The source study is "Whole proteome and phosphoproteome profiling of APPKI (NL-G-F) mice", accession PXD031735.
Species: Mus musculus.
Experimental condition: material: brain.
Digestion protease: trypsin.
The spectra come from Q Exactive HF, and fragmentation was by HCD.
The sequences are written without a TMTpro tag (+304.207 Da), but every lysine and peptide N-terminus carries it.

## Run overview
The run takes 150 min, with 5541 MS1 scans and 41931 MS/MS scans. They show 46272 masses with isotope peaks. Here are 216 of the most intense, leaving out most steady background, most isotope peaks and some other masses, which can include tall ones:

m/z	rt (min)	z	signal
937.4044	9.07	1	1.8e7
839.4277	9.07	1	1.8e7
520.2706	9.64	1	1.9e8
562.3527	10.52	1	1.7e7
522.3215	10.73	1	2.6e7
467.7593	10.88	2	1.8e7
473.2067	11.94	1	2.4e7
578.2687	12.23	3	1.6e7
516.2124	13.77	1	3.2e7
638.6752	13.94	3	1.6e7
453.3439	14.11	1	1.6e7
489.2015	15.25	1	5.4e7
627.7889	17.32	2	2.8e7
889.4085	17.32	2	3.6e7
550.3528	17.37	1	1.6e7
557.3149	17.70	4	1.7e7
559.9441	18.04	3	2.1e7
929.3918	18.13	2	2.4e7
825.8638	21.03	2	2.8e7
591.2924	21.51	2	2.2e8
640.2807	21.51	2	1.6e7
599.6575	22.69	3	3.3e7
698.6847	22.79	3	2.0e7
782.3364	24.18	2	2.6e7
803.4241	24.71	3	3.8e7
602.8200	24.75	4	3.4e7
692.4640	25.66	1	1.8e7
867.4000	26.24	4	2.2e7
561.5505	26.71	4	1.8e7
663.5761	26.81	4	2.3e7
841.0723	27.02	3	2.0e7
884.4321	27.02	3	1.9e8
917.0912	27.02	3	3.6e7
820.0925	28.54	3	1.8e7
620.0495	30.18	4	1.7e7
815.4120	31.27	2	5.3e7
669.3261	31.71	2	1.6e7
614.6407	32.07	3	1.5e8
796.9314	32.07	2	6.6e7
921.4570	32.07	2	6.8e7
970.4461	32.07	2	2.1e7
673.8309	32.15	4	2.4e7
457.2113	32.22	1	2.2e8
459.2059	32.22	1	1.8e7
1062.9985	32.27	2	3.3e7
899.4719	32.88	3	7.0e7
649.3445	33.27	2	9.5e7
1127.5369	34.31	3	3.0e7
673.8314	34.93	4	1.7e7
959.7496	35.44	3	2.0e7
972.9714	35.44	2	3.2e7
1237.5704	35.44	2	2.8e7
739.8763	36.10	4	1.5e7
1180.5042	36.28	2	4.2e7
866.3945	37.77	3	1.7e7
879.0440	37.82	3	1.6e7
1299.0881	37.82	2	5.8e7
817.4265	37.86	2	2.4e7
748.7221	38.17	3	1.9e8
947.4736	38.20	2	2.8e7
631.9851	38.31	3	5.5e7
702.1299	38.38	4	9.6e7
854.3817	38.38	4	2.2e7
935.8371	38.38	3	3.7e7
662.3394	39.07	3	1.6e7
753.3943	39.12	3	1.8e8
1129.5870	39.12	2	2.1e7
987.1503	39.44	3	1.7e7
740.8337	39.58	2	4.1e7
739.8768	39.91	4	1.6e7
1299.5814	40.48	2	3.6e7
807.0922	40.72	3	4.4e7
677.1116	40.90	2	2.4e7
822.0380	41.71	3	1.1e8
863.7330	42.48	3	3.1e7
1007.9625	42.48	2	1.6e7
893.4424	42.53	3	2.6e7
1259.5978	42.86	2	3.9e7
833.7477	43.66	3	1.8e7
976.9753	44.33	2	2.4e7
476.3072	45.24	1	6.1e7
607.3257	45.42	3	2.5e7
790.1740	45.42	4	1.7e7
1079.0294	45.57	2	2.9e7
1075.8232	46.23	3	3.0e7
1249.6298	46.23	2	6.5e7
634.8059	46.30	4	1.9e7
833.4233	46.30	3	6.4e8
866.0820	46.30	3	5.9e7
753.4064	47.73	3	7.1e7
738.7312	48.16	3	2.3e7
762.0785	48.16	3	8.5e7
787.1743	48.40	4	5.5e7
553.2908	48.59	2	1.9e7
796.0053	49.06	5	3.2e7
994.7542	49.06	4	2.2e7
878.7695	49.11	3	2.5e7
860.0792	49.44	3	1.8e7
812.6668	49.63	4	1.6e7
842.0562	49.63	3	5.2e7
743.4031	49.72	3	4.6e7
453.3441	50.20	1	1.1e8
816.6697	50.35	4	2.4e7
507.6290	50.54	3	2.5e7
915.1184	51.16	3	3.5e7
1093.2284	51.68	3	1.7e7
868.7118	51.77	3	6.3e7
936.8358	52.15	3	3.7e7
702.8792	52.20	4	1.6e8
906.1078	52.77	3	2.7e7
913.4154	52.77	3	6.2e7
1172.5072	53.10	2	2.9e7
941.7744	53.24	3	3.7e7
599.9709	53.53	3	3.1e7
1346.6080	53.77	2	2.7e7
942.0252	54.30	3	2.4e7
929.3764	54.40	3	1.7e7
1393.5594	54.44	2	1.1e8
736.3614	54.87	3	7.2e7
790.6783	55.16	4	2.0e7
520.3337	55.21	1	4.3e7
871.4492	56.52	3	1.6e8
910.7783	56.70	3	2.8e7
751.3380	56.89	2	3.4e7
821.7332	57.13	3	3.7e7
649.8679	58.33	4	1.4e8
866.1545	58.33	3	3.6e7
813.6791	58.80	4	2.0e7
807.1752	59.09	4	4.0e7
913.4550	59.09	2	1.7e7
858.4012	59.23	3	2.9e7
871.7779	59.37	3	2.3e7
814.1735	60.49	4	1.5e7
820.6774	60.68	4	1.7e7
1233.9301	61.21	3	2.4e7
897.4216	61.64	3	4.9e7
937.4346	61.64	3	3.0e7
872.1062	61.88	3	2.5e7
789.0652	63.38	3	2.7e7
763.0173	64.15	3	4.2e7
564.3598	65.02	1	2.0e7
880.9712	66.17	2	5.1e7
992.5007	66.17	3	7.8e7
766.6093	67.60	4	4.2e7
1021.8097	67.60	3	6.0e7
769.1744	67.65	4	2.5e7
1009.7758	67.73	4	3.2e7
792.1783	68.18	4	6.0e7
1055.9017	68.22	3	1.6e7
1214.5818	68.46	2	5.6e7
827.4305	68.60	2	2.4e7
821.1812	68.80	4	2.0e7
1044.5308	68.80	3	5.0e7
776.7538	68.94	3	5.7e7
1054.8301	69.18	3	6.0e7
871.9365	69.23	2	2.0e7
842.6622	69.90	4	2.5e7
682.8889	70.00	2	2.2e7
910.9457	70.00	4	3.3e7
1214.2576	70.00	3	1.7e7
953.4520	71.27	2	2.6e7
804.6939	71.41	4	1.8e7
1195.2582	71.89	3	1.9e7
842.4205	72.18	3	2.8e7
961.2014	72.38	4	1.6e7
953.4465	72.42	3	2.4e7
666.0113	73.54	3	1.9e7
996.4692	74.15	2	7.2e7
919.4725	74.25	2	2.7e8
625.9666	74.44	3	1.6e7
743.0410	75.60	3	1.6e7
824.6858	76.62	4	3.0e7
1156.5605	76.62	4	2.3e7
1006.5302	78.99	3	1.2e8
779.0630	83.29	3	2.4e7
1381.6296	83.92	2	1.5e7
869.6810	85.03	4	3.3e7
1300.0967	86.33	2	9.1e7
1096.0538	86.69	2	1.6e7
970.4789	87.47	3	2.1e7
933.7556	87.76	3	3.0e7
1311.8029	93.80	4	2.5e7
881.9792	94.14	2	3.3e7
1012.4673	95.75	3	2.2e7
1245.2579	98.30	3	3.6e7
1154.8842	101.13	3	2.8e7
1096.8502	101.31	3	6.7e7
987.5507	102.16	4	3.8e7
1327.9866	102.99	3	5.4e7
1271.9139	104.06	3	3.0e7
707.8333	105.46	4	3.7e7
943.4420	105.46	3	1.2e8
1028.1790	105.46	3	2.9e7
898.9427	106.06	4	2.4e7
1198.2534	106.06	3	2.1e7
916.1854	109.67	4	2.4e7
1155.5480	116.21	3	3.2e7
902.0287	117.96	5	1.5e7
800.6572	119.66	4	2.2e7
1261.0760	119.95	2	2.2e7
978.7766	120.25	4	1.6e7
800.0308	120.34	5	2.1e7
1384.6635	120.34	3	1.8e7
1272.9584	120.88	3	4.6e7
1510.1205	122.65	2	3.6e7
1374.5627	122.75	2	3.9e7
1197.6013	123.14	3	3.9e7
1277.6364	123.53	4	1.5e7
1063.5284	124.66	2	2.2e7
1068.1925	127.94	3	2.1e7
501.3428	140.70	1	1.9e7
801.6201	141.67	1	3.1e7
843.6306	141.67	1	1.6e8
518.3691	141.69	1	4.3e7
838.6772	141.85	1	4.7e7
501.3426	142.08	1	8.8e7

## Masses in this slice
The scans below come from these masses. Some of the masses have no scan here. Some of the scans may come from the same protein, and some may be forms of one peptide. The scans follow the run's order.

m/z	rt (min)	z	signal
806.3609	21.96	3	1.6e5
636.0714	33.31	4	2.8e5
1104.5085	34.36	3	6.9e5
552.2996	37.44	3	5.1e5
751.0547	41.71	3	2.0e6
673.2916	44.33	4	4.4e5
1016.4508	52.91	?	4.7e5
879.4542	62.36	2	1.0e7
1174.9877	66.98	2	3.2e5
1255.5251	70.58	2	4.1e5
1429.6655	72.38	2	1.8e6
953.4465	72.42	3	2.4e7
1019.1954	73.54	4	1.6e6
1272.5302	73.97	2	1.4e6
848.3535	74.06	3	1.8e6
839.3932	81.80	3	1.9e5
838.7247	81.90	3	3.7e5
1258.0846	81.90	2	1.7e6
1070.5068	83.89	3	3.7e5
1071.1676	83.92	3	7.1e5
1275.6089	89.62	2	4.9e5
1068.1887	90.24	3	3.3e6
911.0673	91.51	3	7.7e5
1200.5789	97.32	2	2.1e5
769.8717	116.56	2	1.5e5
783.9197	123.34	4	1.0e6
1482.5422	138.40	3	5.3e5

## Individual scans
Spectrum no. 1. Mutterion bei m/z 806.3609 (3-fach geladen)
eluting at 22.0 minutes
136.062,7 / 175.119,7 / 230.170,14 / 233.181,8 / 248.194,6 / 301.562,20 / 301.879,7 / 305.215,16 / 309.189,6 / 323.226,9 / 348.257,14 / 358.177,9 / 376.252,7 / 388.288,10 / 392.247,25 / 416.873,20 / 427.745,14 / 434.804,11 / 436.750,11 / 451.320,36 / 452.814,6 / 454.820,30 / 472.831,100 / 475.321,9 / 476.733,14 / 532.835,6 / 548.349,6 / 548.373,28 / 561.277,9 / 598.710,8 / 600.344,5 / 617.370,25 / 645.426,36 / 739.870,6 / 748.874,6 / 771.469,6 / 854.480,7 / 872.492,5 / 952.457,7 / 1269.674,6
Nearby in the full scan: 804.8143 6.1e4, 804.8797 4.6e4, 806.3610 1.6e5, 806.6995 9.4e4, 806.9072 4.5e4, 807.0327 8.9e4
Matches: no confident match

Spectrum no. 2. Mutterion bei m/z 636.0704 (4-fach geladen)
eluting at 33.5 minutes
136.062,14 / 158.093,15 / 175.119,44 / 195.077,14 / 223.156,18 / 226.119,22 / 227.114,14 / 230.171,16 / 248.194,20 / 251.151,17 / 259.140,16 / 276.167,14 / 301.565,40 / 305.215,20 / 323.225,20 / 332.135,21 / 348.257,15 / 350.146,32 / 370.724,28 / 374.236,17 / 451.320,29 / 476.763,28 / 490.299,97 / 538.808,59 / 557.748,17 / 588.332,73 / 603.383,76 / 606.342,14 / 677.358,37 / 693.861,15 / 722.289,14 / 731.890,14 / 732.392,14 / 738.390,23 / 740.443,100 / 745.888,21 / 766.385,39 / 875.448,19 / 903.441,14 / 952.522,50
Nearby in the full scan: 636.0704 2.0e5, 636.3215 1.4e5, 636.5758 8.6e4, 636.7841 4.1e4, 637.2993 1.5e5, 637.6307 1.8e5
Matches:
1. S[Phospho]VDSRPQPAEHPDHLTITR isolated at M+1 - 90%
2. SVDS[Phospho]RPQPAEHPDHLTITR isolated at M+1 - 5%
Ions assigned, assuming the first: 158.093 [y1-NH3]; 175.119 [y1]; 223.156 [int HL-CO]; 226.119 [int PQ]; 251.151 [int HL]; 259.140 [y2-NH3]; 276.167 [y2]; 305.215 [whole tag]; 350.146 [int HPD]; 370.724 [y6^2]; 476.763 [y8^2]; 490.299 [y4]; 588.332 [b3-H3PO4]; 603.383 [y5]; 677.358 [b10-H3PO4^2]; 693.861 [y12^2]; 740.443 [y6]; 745.888 [b11-H3PO4^2]; 952.522 [y8]

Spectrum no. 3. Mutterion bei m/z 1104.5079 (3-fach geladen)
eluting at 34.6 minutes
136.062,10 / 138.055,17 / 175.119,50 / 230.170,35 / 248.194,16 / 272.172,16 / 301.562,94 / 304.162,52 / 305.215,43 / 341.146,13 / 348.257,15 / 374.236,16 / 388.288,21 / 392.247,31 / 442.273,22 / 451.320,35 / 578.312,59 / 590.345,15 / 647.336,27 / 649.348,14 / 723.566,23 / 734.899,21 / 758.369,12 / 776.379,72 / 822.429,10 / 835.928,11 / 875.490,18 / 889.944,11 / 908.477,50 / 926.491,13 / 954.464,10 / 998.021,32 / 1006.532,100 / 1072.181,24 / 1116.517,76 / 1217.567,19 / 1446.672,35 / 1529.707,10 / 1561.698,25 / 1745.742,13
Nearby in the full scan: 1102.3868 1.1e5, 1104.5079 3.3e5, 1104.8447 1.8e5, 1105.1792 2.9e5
Matches:
1. SADAGSQKDS[Phospho]DDSAATPQDETIEER - 90%
Ions assigned: 175.119 [y1]; 304.162 [y2]; 305.215 [whole tag]; 341.146 [int PQD]; 392.247 [b1]; 578.312 [b3]; 647.336 [y5]; 649.348 [b4]; 734.899 [b9^2]; 758.369 [y6-H2O]; 776.379 [y6]; 1116.517 [y9]; 1217.567 [y10]; 1446.672 [y13]; 1561.698 [y14]; 1745.742 [y16-H3PO4]

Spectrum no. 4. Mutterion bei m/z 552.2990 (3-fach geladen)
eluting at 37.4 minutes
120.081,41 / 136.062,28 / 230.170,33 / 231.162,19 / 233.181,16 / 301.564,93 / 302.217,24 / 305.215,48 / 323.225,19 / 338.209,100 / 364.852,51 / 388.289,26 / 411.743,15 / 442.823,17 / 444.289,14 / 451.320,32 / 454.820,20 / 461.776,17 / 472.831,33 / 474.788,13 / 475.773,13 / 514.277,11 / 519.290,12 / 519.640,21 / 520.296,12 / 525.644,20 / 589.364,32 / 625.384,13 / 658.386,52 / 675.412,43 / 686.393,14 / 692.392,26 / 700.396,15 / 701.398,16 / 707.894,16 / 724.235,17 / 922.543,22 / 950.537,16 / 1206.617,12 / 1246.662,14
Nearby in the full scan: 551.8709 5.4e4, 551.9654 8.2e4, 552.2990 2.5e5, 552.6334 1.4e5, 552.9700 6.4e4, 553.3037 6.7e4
Matches:
1. RVDFQSS[Phospho]K - 98%
Ions assigned: 120.081 [imm(F)]; 231.162 [b1^2]; 305.215 [whole tag]; 338.209 [b3^2]; 411.743 [b4^2]; 451.320 [y1]; 475.773 [b5^2]; 519.290 [b6^2]; 519.640 [prec-H3PO4^3]; 658.386 [b3-NH3]; 675.412 [b3]; 922.543 [a5]; 950.537 [b5]

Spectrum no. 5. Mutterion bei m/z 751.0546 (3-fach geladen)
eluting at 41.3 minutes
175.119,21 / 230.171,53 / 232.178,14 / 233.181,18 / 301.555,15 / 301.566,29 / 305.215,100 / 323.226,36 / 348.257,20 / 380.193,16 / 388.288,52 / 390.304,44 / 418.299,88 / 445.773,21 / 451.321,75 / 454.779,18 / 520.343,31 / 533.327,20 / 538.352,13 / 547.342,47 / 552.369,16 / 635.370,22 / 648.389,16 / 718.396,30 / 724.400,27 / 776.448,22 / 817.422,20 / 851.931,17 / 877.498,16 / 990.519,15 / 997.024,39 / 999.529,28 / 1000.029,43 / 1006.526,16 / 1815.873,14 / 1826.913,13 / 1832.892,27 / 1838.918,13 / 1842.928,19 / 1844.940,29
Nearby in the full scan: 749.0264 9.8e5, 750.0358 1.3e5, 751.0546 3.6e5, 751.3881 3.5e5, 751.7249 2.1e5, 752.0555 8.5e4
Matches:
1. IETQTQEEVRDS[Phospho]K - 99%
Ions assigned: 305.215 [whole tag]; 390.304 [a1]; 418.299 [b1]; 445.773 [y5-H3PO4^2]; 451.321 [y1]; 520.343 [y2-H3PO4]; 547.342 [b2]; 635.370 [y3-H3PO4]; 648.389 [b3]; 718.396 [prec-H3PO4^3]; 776.448 [b4]; 817.422 [b11^2]; 851.931 [b12-H3PO4^2]; 877.498 [b5]

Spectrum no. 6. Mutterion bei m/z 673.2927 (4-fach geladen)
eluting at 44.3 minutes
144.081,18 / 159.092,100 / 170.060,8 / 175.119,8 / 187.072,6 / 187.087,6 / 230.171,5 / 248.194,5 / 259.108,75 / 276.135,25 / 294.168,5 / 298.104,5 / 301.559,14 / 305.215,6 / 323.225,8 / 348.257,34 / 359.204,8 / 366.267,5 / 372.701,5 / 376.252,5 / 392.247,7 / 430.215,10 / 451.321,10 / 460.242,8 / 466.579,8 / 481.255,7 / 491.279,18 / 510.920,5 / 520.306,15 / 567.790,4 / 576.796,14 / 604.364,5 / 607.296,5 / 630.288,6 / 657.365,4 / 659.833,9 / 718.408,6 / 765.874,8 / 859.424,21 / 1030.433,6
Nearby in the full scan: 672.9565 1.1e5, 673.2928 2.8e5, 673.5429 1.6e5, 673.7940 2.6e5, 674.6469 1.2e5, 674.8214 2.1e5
Matches:
1. SQHSN[Deamidated]HRPS[Phospho]PDQDDEEGIWA - 60%
Ions assigned: 159.092 [imm(W)]; 187.072 [int EG]; 276.135 [y2]; 294.168 [int HR]; 305.215 [whole tag]; 372.701 [b4^2]; 392.247 [b1]; 430.215 [b5^2]; 520.306 [b2]; 567.790 [b7-H2O^2]; 576.796 [b7^2]; 657.365 [b3]; 659.833 [b9-H3PO4^2]; 765.874 [b11-H3PO4^2]; 859.424 [b5]

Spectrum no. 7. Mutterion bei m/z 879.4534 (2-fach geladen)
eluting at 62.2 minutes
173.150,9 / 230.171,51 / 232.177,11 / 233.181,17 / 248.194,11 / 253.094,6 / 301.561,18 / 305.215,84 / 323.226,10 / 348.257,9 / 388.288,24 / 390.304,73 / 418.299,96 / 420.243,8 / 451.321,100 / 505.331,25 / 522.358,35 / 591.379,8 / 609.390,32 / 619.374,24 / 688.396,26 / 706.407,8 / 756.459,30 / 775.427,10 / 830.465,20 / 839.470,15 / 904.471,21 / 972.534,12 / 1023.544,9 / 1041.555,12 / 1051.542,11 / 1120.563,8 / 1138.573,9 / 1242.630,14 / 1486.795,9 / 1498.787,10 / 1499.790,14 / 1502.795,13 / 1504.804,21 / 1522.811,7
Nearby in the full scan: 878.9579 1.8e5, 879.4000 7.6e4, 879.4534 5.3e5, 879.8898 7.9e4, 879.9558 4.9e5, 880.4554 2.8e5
Matches:
1. ISNS[Phospho]SEFSAK - 50%
2. ISNSS[Phospho]EFSAK - 45%
Ions assigned, assuming the first: 305.215 [whole tag]; 390.304 [a1]; 418.299 [b1]; 451.321 [y1]; 505.331 [b2]; 522.358 [y2]; 591.379 [a3]; 609.390 [y3]; 619.374 [b3]; 688.396 [b4-H3PO4]; 756.459 [y4]; 775.427 [b5-H3PO4]; 830.465 [prec-H3PO4^2]; 904.471 [b6-H3PO4]; 972.534 [y6]; 1041.555 [y7-H3PO4]; 1051.542 [b7-H3PO4]; 1138.573 [b8-H3PO4]; 1242.630 [y9-H3PO4]

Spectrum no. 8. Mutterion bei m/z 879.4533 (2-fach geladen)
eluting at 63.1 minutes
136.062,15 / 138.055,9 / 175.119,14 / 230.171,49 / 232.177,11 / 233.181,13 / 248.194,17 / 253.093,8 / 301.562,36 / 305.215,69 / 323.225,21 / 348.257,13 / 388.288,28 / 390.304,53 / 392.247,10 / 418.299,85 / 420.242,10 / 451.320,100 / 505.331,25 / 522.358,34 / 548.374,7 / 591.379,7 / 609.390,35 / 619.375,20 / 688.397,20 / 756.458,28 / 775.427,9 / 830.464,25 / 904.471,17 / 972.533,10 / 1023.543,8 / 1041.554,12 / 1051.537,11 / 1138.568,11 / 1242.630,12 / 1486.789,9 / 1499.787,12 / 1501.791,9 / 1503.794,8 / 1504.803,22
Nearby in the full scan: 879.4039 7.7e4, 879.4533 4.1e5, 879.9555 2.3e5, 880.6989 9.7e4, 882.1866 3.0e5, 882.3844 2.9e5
Matches:
1. ISNS[Phospho]SEFSAK - 95%
Ions assigned: 305.215 [whole tag]; 390.304 [a1]; 418.299 [b1]; 451.320 [y1]; 505.331 [b2]; 522.358 [y2]; 591.379 [a3]; 609.390 [y3]; 619.375 [b3]; 688.397 [b4-H3PO4]; 756.458 [y4]; 775.427 [b5-H3PO4]; 830.464 [prec-H3PO4^2]; 904.471 [b6-H3PO4]; 972.533 [y6]; 1041.554 [y7-H3PO4]; 1051.537 [b7-H3PO4]; 1138.568 [b8-H3PO4]; 1242.630 [y9-H3PO4]

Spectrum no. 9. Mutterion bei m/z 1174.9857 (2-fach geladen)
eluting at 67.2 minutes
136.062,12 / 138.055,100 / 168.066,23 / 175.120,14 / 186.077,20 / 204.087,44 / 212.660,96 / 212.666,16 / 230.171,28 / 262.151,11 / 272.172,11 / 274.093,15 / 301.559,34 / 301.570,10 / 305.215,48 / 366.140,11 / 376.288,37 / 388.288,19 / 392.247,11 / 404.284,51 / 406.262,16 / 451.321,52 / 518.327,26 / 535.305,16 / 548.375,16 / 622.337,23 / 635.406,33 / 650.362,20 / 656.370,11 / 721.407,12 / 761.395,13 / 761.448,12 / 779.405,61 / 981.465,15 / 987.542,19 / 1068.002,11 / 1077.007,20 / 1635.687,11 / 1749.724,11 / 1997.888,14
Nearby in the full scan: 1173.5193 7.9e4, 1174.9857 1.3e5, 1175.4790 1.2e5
Matches:
1. VNS[Phospho]SGES[Phospho]GGESDEFLQSR - 35%
2. VNSS[Phospho]GES[Phospho]GGESDEFLQSR - 35%
3. VNS[Phospho]S[Phospho]GESGGESDEFLQSR - 20%
Ions assigned, assuming the first: 175.120 [y1]; 262.151 [y2]; 305.215 [whole tag]; 376.288 [a1]; 404.284 [b1]; 518.327 [b2]; 650.362 [y5]; 761.395 [y6-H2O]; 779.405 [y6]; 981.465 [y8]

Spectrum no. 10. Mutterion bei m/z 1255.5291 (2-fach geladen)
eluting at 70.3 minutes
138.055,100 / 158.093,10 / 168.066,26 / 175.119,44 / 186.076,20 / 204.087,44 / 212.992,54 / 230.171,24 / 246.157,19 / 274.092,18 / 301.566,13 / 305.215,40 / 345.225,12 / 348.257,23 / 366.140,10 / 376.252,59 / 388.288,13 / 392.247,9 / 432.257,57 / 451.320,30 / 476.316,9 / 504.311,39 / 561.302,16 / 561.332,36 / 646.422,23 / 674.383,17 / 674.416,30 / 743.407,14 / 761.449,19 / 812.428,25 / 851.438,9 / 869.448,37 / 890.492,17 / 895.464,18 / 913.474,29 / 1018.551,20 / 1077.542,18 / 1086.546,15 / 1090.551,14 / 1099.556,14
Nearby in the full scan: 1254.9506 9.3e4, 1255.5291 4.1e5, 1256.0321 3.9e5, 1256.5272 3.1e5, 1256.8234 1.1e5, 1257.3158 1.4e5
Matches:
1. AQGLSEQTS[Phospho]DTS[Phospho]S[Phospho]LESVAR - 30%
2. AQGLSEQTSDT[Phospho]S[Phospho]S[Phospho]LESVAR - 15%
3. AQGLSEQTS[Phospho]DT[Phospho]SS[Phospho]LESVAR - 15%
4. AQGLSEQT[Phospho]SDTS[Phospho]S[Phospho]LESVAR - 15%
Ions assigned, assuming the first: 158.093 [y1-NH3]; 175.119 [y1]; 246.157 [y2]; 305.215 [whole tag]; 345.225 [y3]; 348.257 [a1]; 376.252 [b1]; 432.257 [y4]; 476.316 [a2]; 504.311 [b2]; 561.302 [y5]; 561.332 [b3]; 646.422 [a4]; 674.383 [y6]; 674.416 [b4]; 743.407 [y7-H3PO4]; 761.449 [b5]; 890.492 [b6]; 1018.551 [b7]

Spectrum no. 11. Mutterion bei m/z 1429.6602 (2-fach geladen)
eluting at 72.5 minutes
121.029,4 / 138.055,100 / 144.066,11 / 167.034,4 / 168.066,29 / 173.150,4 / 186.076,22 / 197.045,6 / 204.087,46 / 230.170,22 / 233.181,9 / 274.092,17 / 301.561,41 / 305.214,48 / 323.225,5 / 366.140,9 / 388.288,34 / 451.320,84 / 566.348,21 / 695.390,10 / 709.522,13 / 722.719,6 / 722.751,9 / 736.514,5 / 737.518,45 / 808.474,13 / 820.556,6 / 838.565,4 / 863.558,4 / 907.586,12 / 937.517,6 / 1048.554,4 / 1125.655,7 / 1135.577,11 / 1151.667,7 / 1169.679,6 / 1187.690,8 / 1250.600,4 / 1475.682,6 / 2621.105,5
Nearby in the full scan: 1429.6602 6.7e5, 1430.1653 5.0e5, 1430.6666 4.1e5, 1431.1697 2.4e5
Matches:
1. KTS[Phospho]FDENDS[Phospho]EELEDK - 95%
Ions assigned: 305.214 [whole tag]; 451.320 [y1]; 566.348 [y2]; 695.390 [y3]; 709.522 [a1]; 737.518 [b1]; 808.474 [y4]; 820.556 [b2-H2O]; 838.565 [b2]; 907.586 [b3-H3PO4]; 937.517 [y5]; 1048.554 [y6-H2O]; 1135.577 [y7-H3PO4]; 1169.679 [b5-H3PO4]; 1250.600 [y8-H3PO4]

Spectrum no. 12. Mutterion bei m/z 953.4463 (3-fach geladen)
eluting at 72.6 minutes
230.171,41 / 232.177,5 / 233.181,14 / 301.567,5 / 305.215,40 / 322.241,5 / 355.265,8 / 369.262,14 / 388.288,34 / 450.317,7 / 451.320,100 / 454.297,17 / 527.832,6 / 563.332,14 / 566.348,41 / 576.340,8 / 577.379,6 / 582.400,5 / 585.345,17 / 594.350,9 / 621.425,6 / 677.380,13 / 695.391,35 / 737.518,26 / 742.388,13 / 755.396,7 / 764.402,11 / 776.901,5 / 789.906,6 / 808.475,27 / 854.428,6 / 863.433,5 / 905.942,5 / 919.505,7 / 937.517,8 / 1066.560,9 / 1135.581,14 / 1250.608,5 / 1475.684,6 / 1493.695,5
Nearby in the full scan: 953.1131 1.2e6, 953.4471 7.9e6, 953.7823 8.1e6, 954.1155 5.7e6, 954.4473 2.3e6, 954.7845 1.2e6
The same neutral mass as scan 11, in a different charge state and at about the same time. The peaks in common include scan 11's b1, y1, y2, y3, y4 and y5.
Matches:
1. KTS[Phospho]FDENDS[Phospho]EELEDK - 80%
2. KT[Phospho]SFDENDS[Phospho]EELEDK - 15%
Ions assigned, assuming the first: 305.215 [whole tag]; 369.262 [b1^2]; 451.320 [y1]; 454.297 [b3-H3PO4^2]; 527.832 [b4-H3PO4^2]; 566.348 [y2]; 585.345 [b5-H3PO4^2]; 677.380 [y3-H2O]; 695.391 [y3]; 737.518 [b1]; 764.402 [b8-H3PO4^2]; 808.475 [y4]; 919.505 [y5-H2O]; 937.517 [y5]; 1066.560 [y6]; 1135.581 [y7-H3PO4]

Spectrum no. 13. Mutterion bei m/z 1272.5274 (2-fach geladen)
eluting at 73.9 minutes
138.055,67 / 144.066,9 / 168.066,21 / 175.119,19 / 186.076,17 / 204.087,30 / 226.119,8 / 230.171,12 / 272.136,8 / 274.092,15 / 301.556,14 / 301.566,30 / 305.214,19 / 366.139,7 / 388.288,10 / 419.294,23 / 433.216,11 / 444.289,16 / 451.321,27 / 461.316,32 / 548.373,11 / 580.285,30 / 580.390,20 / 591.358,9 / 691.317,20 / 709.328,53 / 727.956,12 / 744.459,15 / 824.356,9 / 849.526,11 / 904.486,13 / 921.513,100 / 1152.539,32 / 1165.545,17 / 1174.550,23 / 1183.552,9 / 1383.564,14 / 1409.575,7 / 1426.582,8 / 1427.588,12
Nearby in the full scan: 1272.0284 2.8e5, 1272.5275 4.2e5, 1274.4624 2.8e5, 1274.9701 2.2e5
Matches:
1. RFPTDY[Phospho]AS[Phospho]TSEDEFGSNR isolated at M+1 - 20%
2. RFPTDYAS[Phospho]TS[Phospho]EDEFGSNR isolated at M+1 - 20%
3. RFPTDY[Phospho]ASTS[Phospho]EDEFGSNR isolated at M+1 - 15%
4. RFPTDYAS[Phospho]T[Phospho]SEDEFGSNR isolated at M+1 - 15%
Ions assigned, assuming the first: 175.119 [y1]; 272.136 [y2-NH3]; 305.214 [whole tag]; 433.216 [y4]; 461.316 [b1]; 580.285 [y5]; 580.390 [a2]; 591.358 [b2-NH3]; 691.317 [y6-H2O]; 709.328 [y6]; 824.356 [y7]; 904.486 [b5-NH3]; 921.513 [b5]

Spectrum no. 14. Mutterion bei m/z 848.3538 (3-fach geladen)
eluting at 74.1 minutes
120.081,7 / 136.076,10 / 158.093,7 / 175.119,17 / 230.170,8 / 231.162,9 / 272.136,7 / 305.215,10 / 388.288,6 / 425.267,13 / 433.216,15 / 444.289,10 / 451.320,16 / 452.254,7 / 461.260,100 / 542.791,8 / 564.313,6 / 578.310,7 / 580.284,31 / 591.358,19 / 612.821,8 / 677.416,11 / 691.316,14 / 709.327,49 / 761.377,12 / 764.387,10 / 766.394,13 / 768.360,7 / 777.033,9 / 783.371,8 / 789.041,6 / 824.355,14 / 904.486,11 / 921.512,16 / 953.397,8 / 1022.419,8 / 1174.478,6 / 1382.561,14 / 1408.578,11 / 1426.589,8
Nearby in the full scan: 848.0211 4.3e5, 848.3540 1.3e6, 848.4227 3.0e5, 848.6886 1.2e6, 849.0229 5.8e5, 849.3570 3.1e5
Matches:
1. RFPTDYAS[Phospho]TS[Phospho]EDEFGSNR - 80%
2. RFPTDYAS[Phospho]T[Phospho]SEDEFGSNR - 10%
3. RFPTDYAST[Phospho]S[Phospho]EDEFGSNR - 5%
Ions assigned, assuming the first: 120.081 [imm(F)]; 136.076 [imm(Y)]; 158.093 [y1-NH3]; 175.119 [y1]; 231.162 [b1^2]; 272.136 [y2-NH3]; 305.215 [whole tag]; 433.216 [y4]; 452.254 [b5-H2O^2]; 461.260 [b5^2]; 542.791 [b6^2]; 578.310 [b7^2]; 580.284 [y5]; 591.358 [b2-NH3]; 612.821 [b8-H3PO4^2]; 691.316 [y6-H2O]; 709.327 [y6]; 824.355 [y7]; 904.486 [b5-NH3]; 921.512 [b5]; 953.397 [y8]; 1022.419 [y9-H3PO4]

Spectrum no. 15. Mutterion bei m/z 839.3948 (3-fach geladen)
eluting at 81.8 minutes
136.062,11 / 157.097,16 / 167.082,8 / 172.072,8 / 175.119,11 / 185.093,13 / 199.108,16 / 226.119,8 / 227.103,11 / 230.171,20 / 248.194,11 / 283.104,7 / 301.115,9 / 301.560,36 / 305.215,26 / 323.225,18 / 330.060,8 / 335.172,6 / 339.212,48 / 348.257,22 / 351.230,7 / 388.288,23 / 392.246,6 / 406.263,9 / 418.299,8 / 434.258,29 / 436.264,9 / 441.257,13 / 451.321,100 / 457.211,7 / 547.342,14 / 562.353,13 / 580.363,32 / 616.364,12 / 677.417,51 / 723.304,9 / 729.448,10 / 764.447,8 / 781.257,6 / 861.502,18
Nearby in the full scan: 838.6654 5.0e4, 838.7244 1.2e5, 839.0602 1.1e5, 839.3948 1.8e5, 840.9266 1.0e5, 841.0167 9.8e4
Matches:
1. ELS[Phospho]LS[Phospho]TEEGNEPSPEK isolated at M+2 - 50%
2. ELS[Phospho]LST[Phospho]EEGNEPSPEK isolated at M+2 - 30%
3. ELSLS[Phospho]T[Phospho]EEGNEPSPEK isolated at M+2 - 10%
Ions assigned, assuming the first: 157.097 [int PS-CO]; 167.082 [int PS-H2O]; 172.072 [int GN]; 185.093 [int PS]; 199.108 [int EP-CO]; 227.103 [int EP]; 283.104 [int EGN-H2O]; 301.115 [int EGN]; 305.215 [whole tag]; 339.212 [y3^2]; 406.263 [a1]; 434.258 [b1]; 451.321 [y1]; 547.342 [b2]; 562.353 [y2-H2O]; 580.363 [y2]; 616.364 [b3-H3PO4]; 677.417 [y3]; 729.448 [b4-H3PO4]; 764.447 [y4]; 861.502 [y5]

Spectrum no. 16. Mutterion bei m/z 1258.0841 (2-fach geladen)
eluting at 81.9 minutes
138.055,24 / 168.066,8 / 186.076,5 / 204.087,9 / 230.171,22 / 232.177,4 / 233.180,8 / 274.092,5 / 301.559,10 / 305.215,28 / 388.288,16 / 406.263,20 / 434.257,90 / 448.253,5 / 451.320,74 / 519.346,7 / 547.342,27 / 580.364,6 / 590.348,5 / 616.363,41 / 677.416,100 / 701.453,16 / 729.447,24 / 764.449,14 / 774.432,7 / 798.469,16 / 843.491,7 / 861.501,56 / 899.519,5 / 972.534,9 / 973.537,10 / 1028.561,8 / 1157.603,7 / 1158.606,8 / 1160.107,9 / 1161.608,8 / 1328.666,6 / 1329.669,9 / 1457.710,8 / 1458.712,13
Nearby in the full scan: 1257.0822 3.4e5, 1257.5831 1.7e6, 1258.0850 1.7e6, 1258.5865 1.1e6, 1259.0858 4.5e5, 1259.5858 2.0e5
Matches:
1. ELS[Phospho]LS[Phospho]TEEGNEPSPEK isolated at M+1 - 50%
2. ELS[Phospho]LST[Phospho]EEGNEPSPEK isolated at M+1 - 40%
3. ELSLS[Phospho]T[Phospho]EEGNEPSPEK isolated at M+1 - 10%
Ions assigned, assuming the first: 305.215 [whole tag]; 406.263 [a1]; 434.257 [b1]; 451.320 [y1]; 519.346 [a2]; 547.342 [b2]; 580.364 [y2]; 616.363 [b3-H3PO4]; 677.416 [y3]; 729.447 [b4-H3PO4]; 764.449 [y4]; 843.491 [y5-H2O]; 861.501 [y5]; 972.534 [y6-H2O]; 973.537 [y6-H2O M+1]; 1161.608 [y8]

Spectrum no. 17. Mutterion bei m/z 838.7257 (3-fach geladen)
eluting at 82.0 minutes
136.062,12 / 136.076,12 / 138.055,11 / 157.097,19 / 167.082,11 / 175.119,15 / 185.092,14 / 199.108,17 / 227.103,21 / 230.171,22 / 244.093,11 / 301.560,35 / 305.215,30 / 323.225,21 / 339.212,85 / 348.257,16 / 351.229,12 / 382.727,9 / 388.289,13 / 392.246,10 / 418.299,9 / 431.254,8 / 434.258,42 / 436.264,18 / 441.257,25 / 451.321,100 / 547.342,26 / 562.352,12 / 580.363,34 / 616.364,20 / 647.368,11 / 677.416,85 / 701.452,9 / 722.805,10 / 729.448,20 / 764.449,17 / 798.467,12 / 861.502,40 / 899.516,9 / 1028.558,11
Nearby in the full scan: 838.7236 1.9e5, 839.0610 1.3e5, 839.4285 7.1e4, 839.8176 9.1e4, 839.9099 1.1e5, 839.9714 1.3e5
Matches:
1. ELS[Phospho]LS[Phospho]TEEGNEPSPEK - 50%
2. ELS[Phospho]LST[Phospho]EEGNEPSPEK - 35%
3. ELSLS[Phospho]T[Phospho]EEGNEPSPEK - 10%
Ions assigned, assuming the first: 157.097 [int PS-CO]; 167.082 [int PS-H2O]; 185.092 [int PS]; 199.108 [int EP-CO]; 227.103 [int EP]; 244.093 [int NE]; 305.215 [whole tag]; 339.212 [y3^2]; 382.727 [y4^2]; 431.254 [y5^2]; 434.258 [b1]; 451.321 [y1]; 547.342 [b2]; 562.352 [y2-H2O]; 580.363 [y2]; 616.364 [b3-H3PO4]; 677.416 [y3]; 729.448 [b4-H3PO4]; 764.449 [y4]; 861.502 [y5]

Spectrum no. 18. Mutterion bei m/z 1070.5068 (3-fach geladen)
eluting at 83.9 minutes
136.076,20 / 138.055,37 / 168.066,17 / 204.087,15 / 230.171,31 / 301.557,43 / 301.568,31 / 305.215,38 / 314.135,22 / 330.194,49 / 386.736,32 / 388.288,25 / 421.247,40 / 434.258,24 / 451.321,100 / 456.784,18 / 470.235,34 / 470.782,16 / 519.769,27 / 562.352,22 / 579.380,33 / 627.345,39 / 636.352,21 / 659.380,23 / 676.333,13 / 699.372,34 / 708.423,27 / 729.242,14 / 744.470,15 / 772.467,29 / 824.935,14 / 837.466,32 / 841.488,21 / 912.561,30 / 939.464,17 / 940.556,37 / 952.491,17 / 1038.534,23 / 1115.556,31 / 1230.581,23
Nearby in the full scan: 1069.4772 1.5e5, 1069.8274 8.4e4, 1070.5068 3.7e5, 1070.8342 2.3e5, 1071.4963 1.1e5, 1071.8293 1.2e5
Matches:
1. ERS[Phospho]LS[Phospho]VPTDSGVTSVDYDEEQK - 90%
Ions assigned: 136.076 [imm(Y)]; 305.215 [whole tag]; 314.135 [int PTD]; 330.194 [b3-H3PO4^2]; 386.736 [b4-H3PO4^2]; 434.258 [b1]; 451.321 [y1]; 470.235 [b5-H3PO4^2]; 519.769 [b6-H3PO4^2]; 562.352 [y2-NH3]; 579.380 [y2]; 659.380 [b3-H3PO4]; 676.333 [b9-H3PO4^2]; 708.423 [y3]; 772.467 [b4-H3PO4]; 837.466 [y4]; 939.464 [b5-H3PO4]; 952.491 [y5]; 1038.534 [b6-H3PO4]; 1115.556 [y6]; 1230.581 [y7]

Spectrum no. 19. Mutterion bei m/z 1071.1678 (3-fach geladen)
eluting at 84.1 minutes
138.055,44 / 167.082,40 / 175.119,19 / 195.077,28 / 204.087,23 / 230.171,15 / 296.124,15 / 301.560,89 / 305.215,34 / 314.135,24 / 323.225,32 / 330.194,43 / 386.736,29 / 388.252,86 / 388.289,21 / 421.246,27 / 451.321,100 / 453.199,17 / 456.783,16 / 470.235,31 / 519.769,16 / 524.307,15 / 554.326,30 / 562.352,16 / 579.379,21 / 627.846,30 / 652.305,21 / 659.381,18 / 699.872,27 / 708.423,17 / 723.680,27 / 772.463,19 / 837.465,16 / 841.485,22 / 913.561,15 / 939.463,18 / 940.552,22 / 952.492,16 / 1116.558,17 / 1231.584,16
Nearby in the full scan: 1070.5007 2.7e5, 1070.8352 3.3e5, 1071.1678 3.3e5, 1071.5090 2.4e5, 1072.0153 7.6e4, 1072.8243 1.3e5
Matches:
1. ERS[Phospho]LS[Phospho]VPTDSGVTSVDYDEEQK isolated at M+2 - 90%
Ions assigned: 296.124 [int PTD-H2O]; 305.215 [whole tag]; 314.135 [int PTD]; 330.194 [b3-H3PO4^2]; 386.736 [b4-H3PO4^2]; 451.321 [y1]; 470.235 [b5-H3PO4^2]; 519.769 [b6-H3PO4^2]; 579.379 [y2]; 659.381 [b3-H3PO4]; 708.423 [y3]; 772.463 [b4-H3PO4]; 837.465 [y4]; 939.463 [b5-H3PO4]; 952.492 [y5]

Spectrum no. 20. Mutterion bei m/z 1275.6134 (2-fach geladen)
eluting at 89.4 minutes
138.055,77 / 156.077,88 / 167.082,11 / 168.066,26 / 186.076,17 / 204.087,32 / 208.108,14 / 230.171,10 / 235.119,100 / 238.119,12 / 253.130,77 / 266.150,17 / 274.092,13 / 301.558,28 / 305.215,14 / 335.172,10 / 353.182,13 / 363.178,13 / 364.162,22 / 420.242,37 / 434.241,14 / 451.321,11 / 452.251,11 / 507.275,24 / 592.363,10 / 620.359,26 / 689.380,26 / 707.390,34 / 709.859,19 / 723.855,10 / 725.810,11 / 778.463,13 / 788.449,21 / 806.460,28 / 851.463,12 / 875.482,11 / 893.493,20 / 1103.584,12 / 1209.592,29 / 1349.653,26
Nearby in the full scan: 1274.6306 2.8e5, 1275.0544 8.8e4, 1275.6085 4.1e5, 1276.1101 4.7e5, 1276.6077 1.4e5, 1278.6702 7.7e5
Matches:
1. DSLSVSSNDAS[Phospho]PPASVASLQPH - 90%
Ions assigned: 156.077 [y1]; 235.119 [y2-H2O]; 253.130 [y2]; 266.150 [int PPA]; 305.215 [whole tag]; 353.182 [int PPAS]; 363.178 [y3-H2O]; 364.162 [y3-NH3]; 420.242 [b1]; 452.251 [int PPASV]; 507.275 [b2]; 592.363 [a3]; 620.359 [b3]; 689.380 [b4-H2O]; 707.390 [b4]; 778.463 [a5]; 788.449 [b5-H2O]; 806.460 [b5]; 875.482 [b6-H2O]; 893.493 [b6]; 1103.584 [y11]; 1209.592 [b9]; 1349.653 [b11-H3PO4]

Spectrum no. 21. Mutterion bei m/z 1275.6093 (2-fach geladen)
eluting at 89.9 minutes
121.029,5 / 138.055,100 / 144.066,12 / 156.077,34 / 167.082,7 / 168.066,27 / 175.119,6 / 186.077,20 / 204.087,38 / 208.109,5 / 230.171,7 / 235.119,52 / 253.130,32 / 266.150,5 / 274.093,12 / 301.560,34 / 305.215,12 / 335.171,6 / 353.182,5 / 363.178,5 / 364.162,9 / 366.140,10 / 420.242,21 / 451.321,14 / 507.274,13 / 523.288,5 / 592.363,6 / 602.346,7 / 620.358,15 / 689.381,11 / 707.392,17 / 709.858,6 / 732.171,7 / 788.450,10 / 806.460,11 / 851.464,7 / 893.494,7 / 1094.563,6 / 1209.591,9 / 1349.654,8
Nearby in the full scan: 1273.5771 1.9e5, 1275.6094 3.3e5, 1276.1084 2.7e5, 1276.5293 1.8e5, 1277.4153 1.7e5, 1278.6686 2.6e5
Same precursor as scan 20 and at about the same time. Shared peaks include scan 20's b2, b3, b4, b5, b6, b9, y1 and y2.
Matches:
1. DSLSVSSNDAS[Phospho]PPASVASLQPH - 70%
2. DSLSVSSNDASPPASVAS[Phospho]LQPH - 15%
3. DSLSVSSNDASPPAS[Phospho]VASLQPH - 10%
Ions assigned, assuming the first: 156.077 [y1]; 235.119 [y2-H2O]; 253.130 [y2]; 266.150 [int PPA]; 305.215 [whole tag]; 353.182 [int PPAS]; 363.178 [y3-H2O]; 364.162 [y3-NH3]; 420.242 [b1]; 507.274 [b2]; 523.288 [int PPASVA]; 592.363 [a3]; 602.346 [b3-H2O]; 620.358 [b3]; 689.381 [b4-H2O]; 707.392 [b4]; 788.450 [b5-H2O]; 806.460 [b5]; 893.494 [b6]; 1094.563 [b8]; 1209.591 [b9]; 1349.654 [b11-H3PO4]

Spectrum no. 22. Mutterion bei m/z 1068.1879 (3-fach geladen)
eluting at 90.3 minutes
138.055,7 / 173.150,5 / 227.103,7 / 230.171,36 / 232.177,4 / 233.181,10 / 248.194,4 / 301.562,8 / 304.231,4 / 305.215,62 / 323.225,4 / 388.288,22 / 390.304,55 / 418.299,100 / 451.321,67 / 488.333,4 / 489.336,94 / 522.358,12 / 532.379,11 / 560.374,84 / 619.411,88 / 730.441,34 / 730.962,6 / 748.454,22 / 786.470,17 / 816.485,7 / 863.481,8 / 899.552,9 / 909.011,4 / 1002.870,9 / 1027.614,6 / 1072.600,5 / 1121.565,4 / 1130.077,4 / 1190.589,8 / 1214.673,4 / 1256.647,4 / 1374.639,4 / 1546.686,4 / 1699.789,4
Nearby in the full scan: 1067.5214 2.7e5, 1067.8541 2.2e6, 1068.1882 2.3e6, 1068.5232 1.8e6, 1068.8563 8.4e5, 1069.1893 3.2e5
Matches: no confident match

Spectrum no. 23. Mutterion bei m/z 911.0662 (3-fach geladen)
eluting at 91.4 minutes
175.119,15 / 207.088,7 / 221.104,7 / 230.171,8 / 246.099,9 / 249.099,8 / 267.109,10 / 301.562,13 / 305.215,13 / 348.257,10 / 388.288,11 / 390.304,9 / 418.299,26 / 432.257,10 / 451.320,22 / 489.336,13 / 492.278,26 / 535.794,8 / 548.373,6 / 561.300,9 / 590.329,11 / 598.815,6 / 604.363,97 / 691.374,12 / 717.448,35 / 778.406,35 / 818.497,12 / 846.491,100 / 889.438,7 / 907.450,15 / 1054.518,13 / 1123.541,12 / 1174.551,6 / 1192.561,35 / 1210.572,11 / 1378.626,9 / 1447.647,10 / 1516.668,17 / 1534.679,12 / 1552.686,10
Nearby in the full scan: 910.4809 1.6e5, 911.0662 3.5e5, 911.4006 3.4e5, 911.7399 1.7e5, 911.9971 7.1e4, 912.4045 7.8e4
Matches:
1. LADLEHSS[Phospho]GESS[Phospho]FESTGTGLSR - 70%
2. LADLEHS[Phospho]SGESS[Phospho]FESTGTGLSR - 15%
3. LADLEHSS[Phospho]GES[Phospho]SFESTGTGLSR - 10%
Ions assigned, assuming the first: 175.119 [y1]; 249.099 [int EH-H2O]; 267.109 [int EH]; 305.215 [whole tag]; 390.304 [a1]; 418.299 [b1]; 432.257 [y4]; 489.336 [b2]; 492.278 [b6^2]; 535.794 [b7^2]; 590.329 [y6]; 598.815 [b9-H3PO4^2]; 604.363 [b3]; 691.374 [y7]; 717.448 [b4]; 778.406 [y8]; 818.497 [a5]; 846.491 [b5]; 889.438 [y9-H2O]; 907.450 [y9]; 1054.518 [y10]; 1123.541 [y11-H3PO4]; 1210.572 [y12-H3PO4]

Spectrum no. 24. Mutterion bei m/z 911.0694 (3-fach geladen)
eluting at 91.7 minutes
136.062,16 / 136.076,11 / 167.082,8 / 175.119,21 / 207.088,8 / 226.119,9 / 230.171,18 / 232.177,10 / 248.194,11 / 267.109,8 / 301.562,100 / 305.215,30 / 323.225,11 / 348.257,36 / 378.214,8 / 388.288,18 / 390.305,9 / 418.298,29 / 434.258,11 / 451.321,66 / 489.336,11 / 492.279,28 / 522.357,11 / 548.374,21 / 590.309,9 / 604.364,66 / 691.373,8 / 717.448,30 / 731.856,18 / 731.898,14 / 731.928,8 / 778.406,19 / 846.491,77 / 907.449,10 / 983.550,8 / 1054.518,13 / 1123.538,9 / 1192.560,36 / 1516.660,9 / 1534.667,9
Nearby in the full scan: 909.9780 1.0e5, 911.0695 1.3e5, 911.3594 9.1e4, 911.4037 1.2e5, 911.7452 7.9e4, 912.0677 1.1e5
Matches:
1. LADLEHS[Phospho]SGESS[Phospho]FESTGTGLSR - 35%
2. LADLEHSSGES[Phospho]S[Phospho]FESTGTGLSR - 30%
3. LADLEHSS[Phospho]GESS[Phospho]FESTGTGLSR - 20%
4. LADLEHS[Phospho]SGES[Phospho]SFESTGTGLSR - 5%
Ions assigned, assuming the first: 175.119 [y1]; 305.215 [whole tag]; 390.305 [a1]; 418.298 [b1]; 489.336 [b2]; 492.279 [b6^2]; 604.364 [b3]; 691.373 [y7]; 717.448 [b4]; 778.406 [y8]; 846.491 [b5]; 907.449 [y9]; 983.550 [b6]; 1054.518 [y10]; 1123.538 [y11-H3PO4]

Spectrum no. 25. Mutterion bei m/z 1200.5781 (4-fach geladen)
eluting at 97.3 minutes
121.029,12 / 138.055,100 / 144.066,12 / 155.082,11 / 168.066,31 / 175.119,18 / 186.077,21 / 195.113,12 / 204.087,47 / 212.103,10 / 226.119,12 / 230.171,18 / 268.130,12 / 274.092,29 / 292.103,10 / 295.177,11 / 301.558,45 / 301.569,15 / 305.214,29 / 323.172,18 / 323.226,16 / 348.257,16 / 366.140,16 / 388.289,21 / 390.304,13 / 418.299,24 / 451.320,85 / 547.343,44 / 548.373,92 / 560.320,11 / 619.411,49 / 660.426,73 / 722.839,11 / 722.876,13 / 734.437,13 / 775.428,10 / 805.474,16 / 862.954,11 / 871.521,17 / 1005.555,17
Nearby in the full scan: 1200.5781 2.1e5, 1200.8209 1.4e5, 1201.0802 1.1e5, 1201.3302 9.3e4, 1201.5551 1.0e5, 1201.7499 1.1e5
Matches:
1. IELPNSTSTEVEM[Oxidation]T[Phospho]PSSEASEPVQNGNLSHNIEAADAPK isolated at M+1 - 20%
2. IELPNST[Phospho]STEVEM[Oxidation]TPSSEASEPVQN[Deamidated]GNLSHNIEAADAPK - 10%
3. IELPNSTSTEVEM[Oxidation]TPSSEASEPVQNGNLS[Phospho]HNIEAADAPK isolated at M+1 - 10%
4. IELPNS[Phospho]TSTEVEM[Oxidation]TPSSEASEPVQNGNLSHNIEAADAPK isolated at M+1 - 5%
Ions assigned, assuming the first: 212.103 [int PN]; 305.214 [whole tag]; 390.304 [a1]; 418.299 [b1]; 451.320 [y1]; 547.343 [b2]; 548.373 [y2]; 619.411 [y3]; 660.426 [b3]; 734.437 [y4]; 805.474 [y5]; 871.521 [b5]; 1005.555 [y7]

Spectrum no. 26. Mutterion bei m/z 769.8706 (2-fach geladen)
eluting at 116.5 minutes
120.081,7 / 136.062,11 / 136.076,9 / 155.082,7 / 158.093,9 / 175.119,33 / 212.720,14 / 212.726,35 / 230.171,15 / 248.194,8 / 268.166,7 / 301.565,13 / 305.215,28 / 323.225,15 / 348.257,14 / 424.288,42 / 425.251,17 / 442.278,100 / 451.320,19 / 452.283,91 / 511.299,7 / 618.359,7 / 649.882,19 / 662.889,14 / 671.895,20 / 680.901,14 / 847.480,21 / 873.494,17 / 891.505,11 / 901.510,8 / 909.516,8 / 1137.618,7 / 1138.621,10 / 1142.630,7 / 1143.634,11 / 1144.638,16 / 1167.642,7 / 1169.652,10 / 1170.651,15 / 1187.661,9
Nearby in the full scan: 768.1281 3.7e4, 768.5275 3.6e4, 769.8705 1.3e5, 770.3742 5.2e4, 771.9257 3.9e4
Matches:
1. FPS[Phospho]LTS[Phospho]PGLR - 80%
2. FPSLT[Phospho]S[Phospho]PGLR - 15%
Ions assigned, assuming the first: 120.081 [imm(F)]; 155.082 [int PG]; 158.093 [y1-NH3]; 175.119 [y1]; 268.166 [int PGL]; 305.215 [whole tag]; 424.288 [a1]; 425.251 [y4-NH3]; 442.278 [y4]; 452.283 [b1]; 511.299 [y5-H3PO4]; 618.359 [b3-H3PO4]

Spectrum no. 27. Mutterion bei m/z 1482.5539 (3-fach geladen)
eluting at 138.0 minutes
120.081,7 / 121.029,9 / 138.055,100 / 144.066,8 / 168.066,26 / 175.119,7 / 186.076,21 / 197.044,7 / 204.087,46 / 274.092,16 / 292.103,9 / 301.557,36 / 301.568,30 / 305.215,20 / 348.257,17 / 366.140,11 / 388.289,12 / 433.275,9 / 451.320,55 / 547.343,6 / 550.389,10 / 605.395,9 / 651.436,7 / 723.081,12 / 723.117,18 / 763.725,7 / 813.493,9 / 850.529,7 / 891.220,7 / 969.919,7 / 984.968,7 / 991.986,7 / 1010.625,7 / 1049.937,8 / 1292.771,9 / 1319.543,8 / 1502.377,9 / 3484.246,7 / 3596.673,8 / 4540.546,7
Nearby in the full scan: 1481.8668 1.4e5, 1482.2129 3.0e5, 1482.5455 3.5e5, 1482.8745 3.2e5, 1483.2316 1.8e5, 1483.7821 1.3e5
Matches: not identified

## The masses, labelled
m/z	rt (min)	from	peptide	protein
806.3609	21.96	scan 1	unlabelled	-
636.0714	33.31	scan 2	S[Phospho]VDSRPQPAEHPDHLTITR isolated at M+1 (site uncertain)	Cep170
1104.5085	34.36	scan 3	SADAGSQKDS[Phospho]DDSAATPQDETIEER	Trio
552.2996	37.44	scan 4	RVDFQSS[Phospho]K	Hivep2
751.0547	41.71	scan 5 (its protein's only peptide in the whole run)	IETQTQEEVRDS[Phospho]K	Scg2 (rests on one peptide)
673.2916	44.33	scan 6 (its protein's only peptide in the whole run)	SQHSN[Deamidated]HRPS[Phospho]PDQDDEEGIWA (uncertain)	Erc2, if the peptide is right (rests on one peptide)
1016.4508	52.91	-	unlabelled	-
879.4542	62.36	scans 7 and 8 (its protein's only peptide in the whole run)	ISNS[Phospho]SEFSAK	Psd3 (rests on one peptide)
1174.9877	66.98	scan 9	VNS[Phospho]SGES[Phospho]GGESDEFLQSR (site uncertain)	Eif5b
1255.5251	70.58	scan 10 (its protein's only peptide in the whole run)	AQGLSEQTS[Phospho]DTS[Phospho]S[Phospho]LESVAR (only a guess)	Nfx1, if the peptide is right (rests on one peptide)
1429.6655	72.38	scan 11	KTS[Phospho]FDENDS[Phospho]EELEDK	Eif5b
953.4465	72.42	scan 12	KTS[Phospho]FDENDS[Phospho]EELEDK (site uncertain)	Eif5b
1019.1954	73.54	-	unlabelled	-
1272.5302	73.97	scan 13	RFPTDY[Phospho]AS[Phospho]TSEDEFGSNR isolated at M+1 (only a guess)	Cep170, if the peptide is right
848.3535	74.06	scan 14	RFPTDYAS[Phospho]TS[Phospho]EDEFGSNR (site uncertain)	Cep170
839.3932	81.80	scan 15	ELS[Phospho]LS[Phospho]TEEGNEPSPEK isolated at M+2 (site uncertain)	Hivep2
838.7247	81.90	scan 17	ELS[Phospho]LS[Phospho]TEEGNEPSPEK (site uncertain)	Hivep2
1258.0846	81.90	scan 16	ELS[Phospho]LS[Phospho]TEEGNEPSPEK isolated at M+1 (site uncertain)	Hivep2
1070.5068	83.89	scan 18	ERS[Phospho]LS[Phospho]VPTDSGVTSVDYDEEQK	Nhsl2
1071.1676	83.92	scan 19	ERS[Phospho]LS[Phospho]VPTDSGVTSVDYDEEQK isolated at M+2	Nhsl2
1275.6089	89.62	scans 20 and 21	DSLSVSSNDAS[Phospho]PPASVASLQPH	Trio
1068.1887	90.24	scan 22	unlabelled	-
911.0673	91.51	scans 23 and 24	LADLEHSS[Phospho]GESS[Phospho]FESTGTGLSR (site uncertain)	Hivep2
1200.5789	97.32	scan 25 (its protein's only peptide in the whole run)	IELPNSTSTEVEM[Oxidation]T[Phospho]PSSEASEPVQNGNLSHNIEAADAPK isolated at M+1 (only a guess)	Slc24a2, if the peptide is right (rests on one peptide)
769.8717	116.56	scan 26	FPS[Phospho]LTS[Phospho]PGLR (site uncertain)	Nhsl2
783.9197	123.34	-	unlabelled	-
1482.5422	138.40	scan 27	unlabelled	-

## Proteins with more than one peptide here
- Scans 2 and 14: 2 peptides of Centrosomal protein of 170 kDa (Cep170, Q6A065). These scans cover residues 1222-1239 and 1384-1402 of its 1588 residues. Scan 13 may belong here too.
- Scans 3, 20 and 21: 2 peptides of Triple functional domain protein (Trio, Q0KL02). These scans cover residues 1735-1756 and 1809-1833 of its 3102 residues.
- Scans 4, 15, 16, 17, 23 and 24: 3 peptides of Transcription factor HIVEP2 (Hivep2, Q3UHF7). These scans cover residues 936-957 and 2403-2426 of its 2430 residues.
- Scans 9, 11 and 12: 2 peptides of Eukaryotic translation initiation factor 5B (Eif5b, Q05D44). These scans cover residues 106-120 and 181-198 of its 1216 residues.
- Scans 18, 19 and 26: 2 peptides of NHS-like protein 2 (Nhsl2, B1AXH1). These scans cover residues 336-345 and 495-516 of its 1219 residues.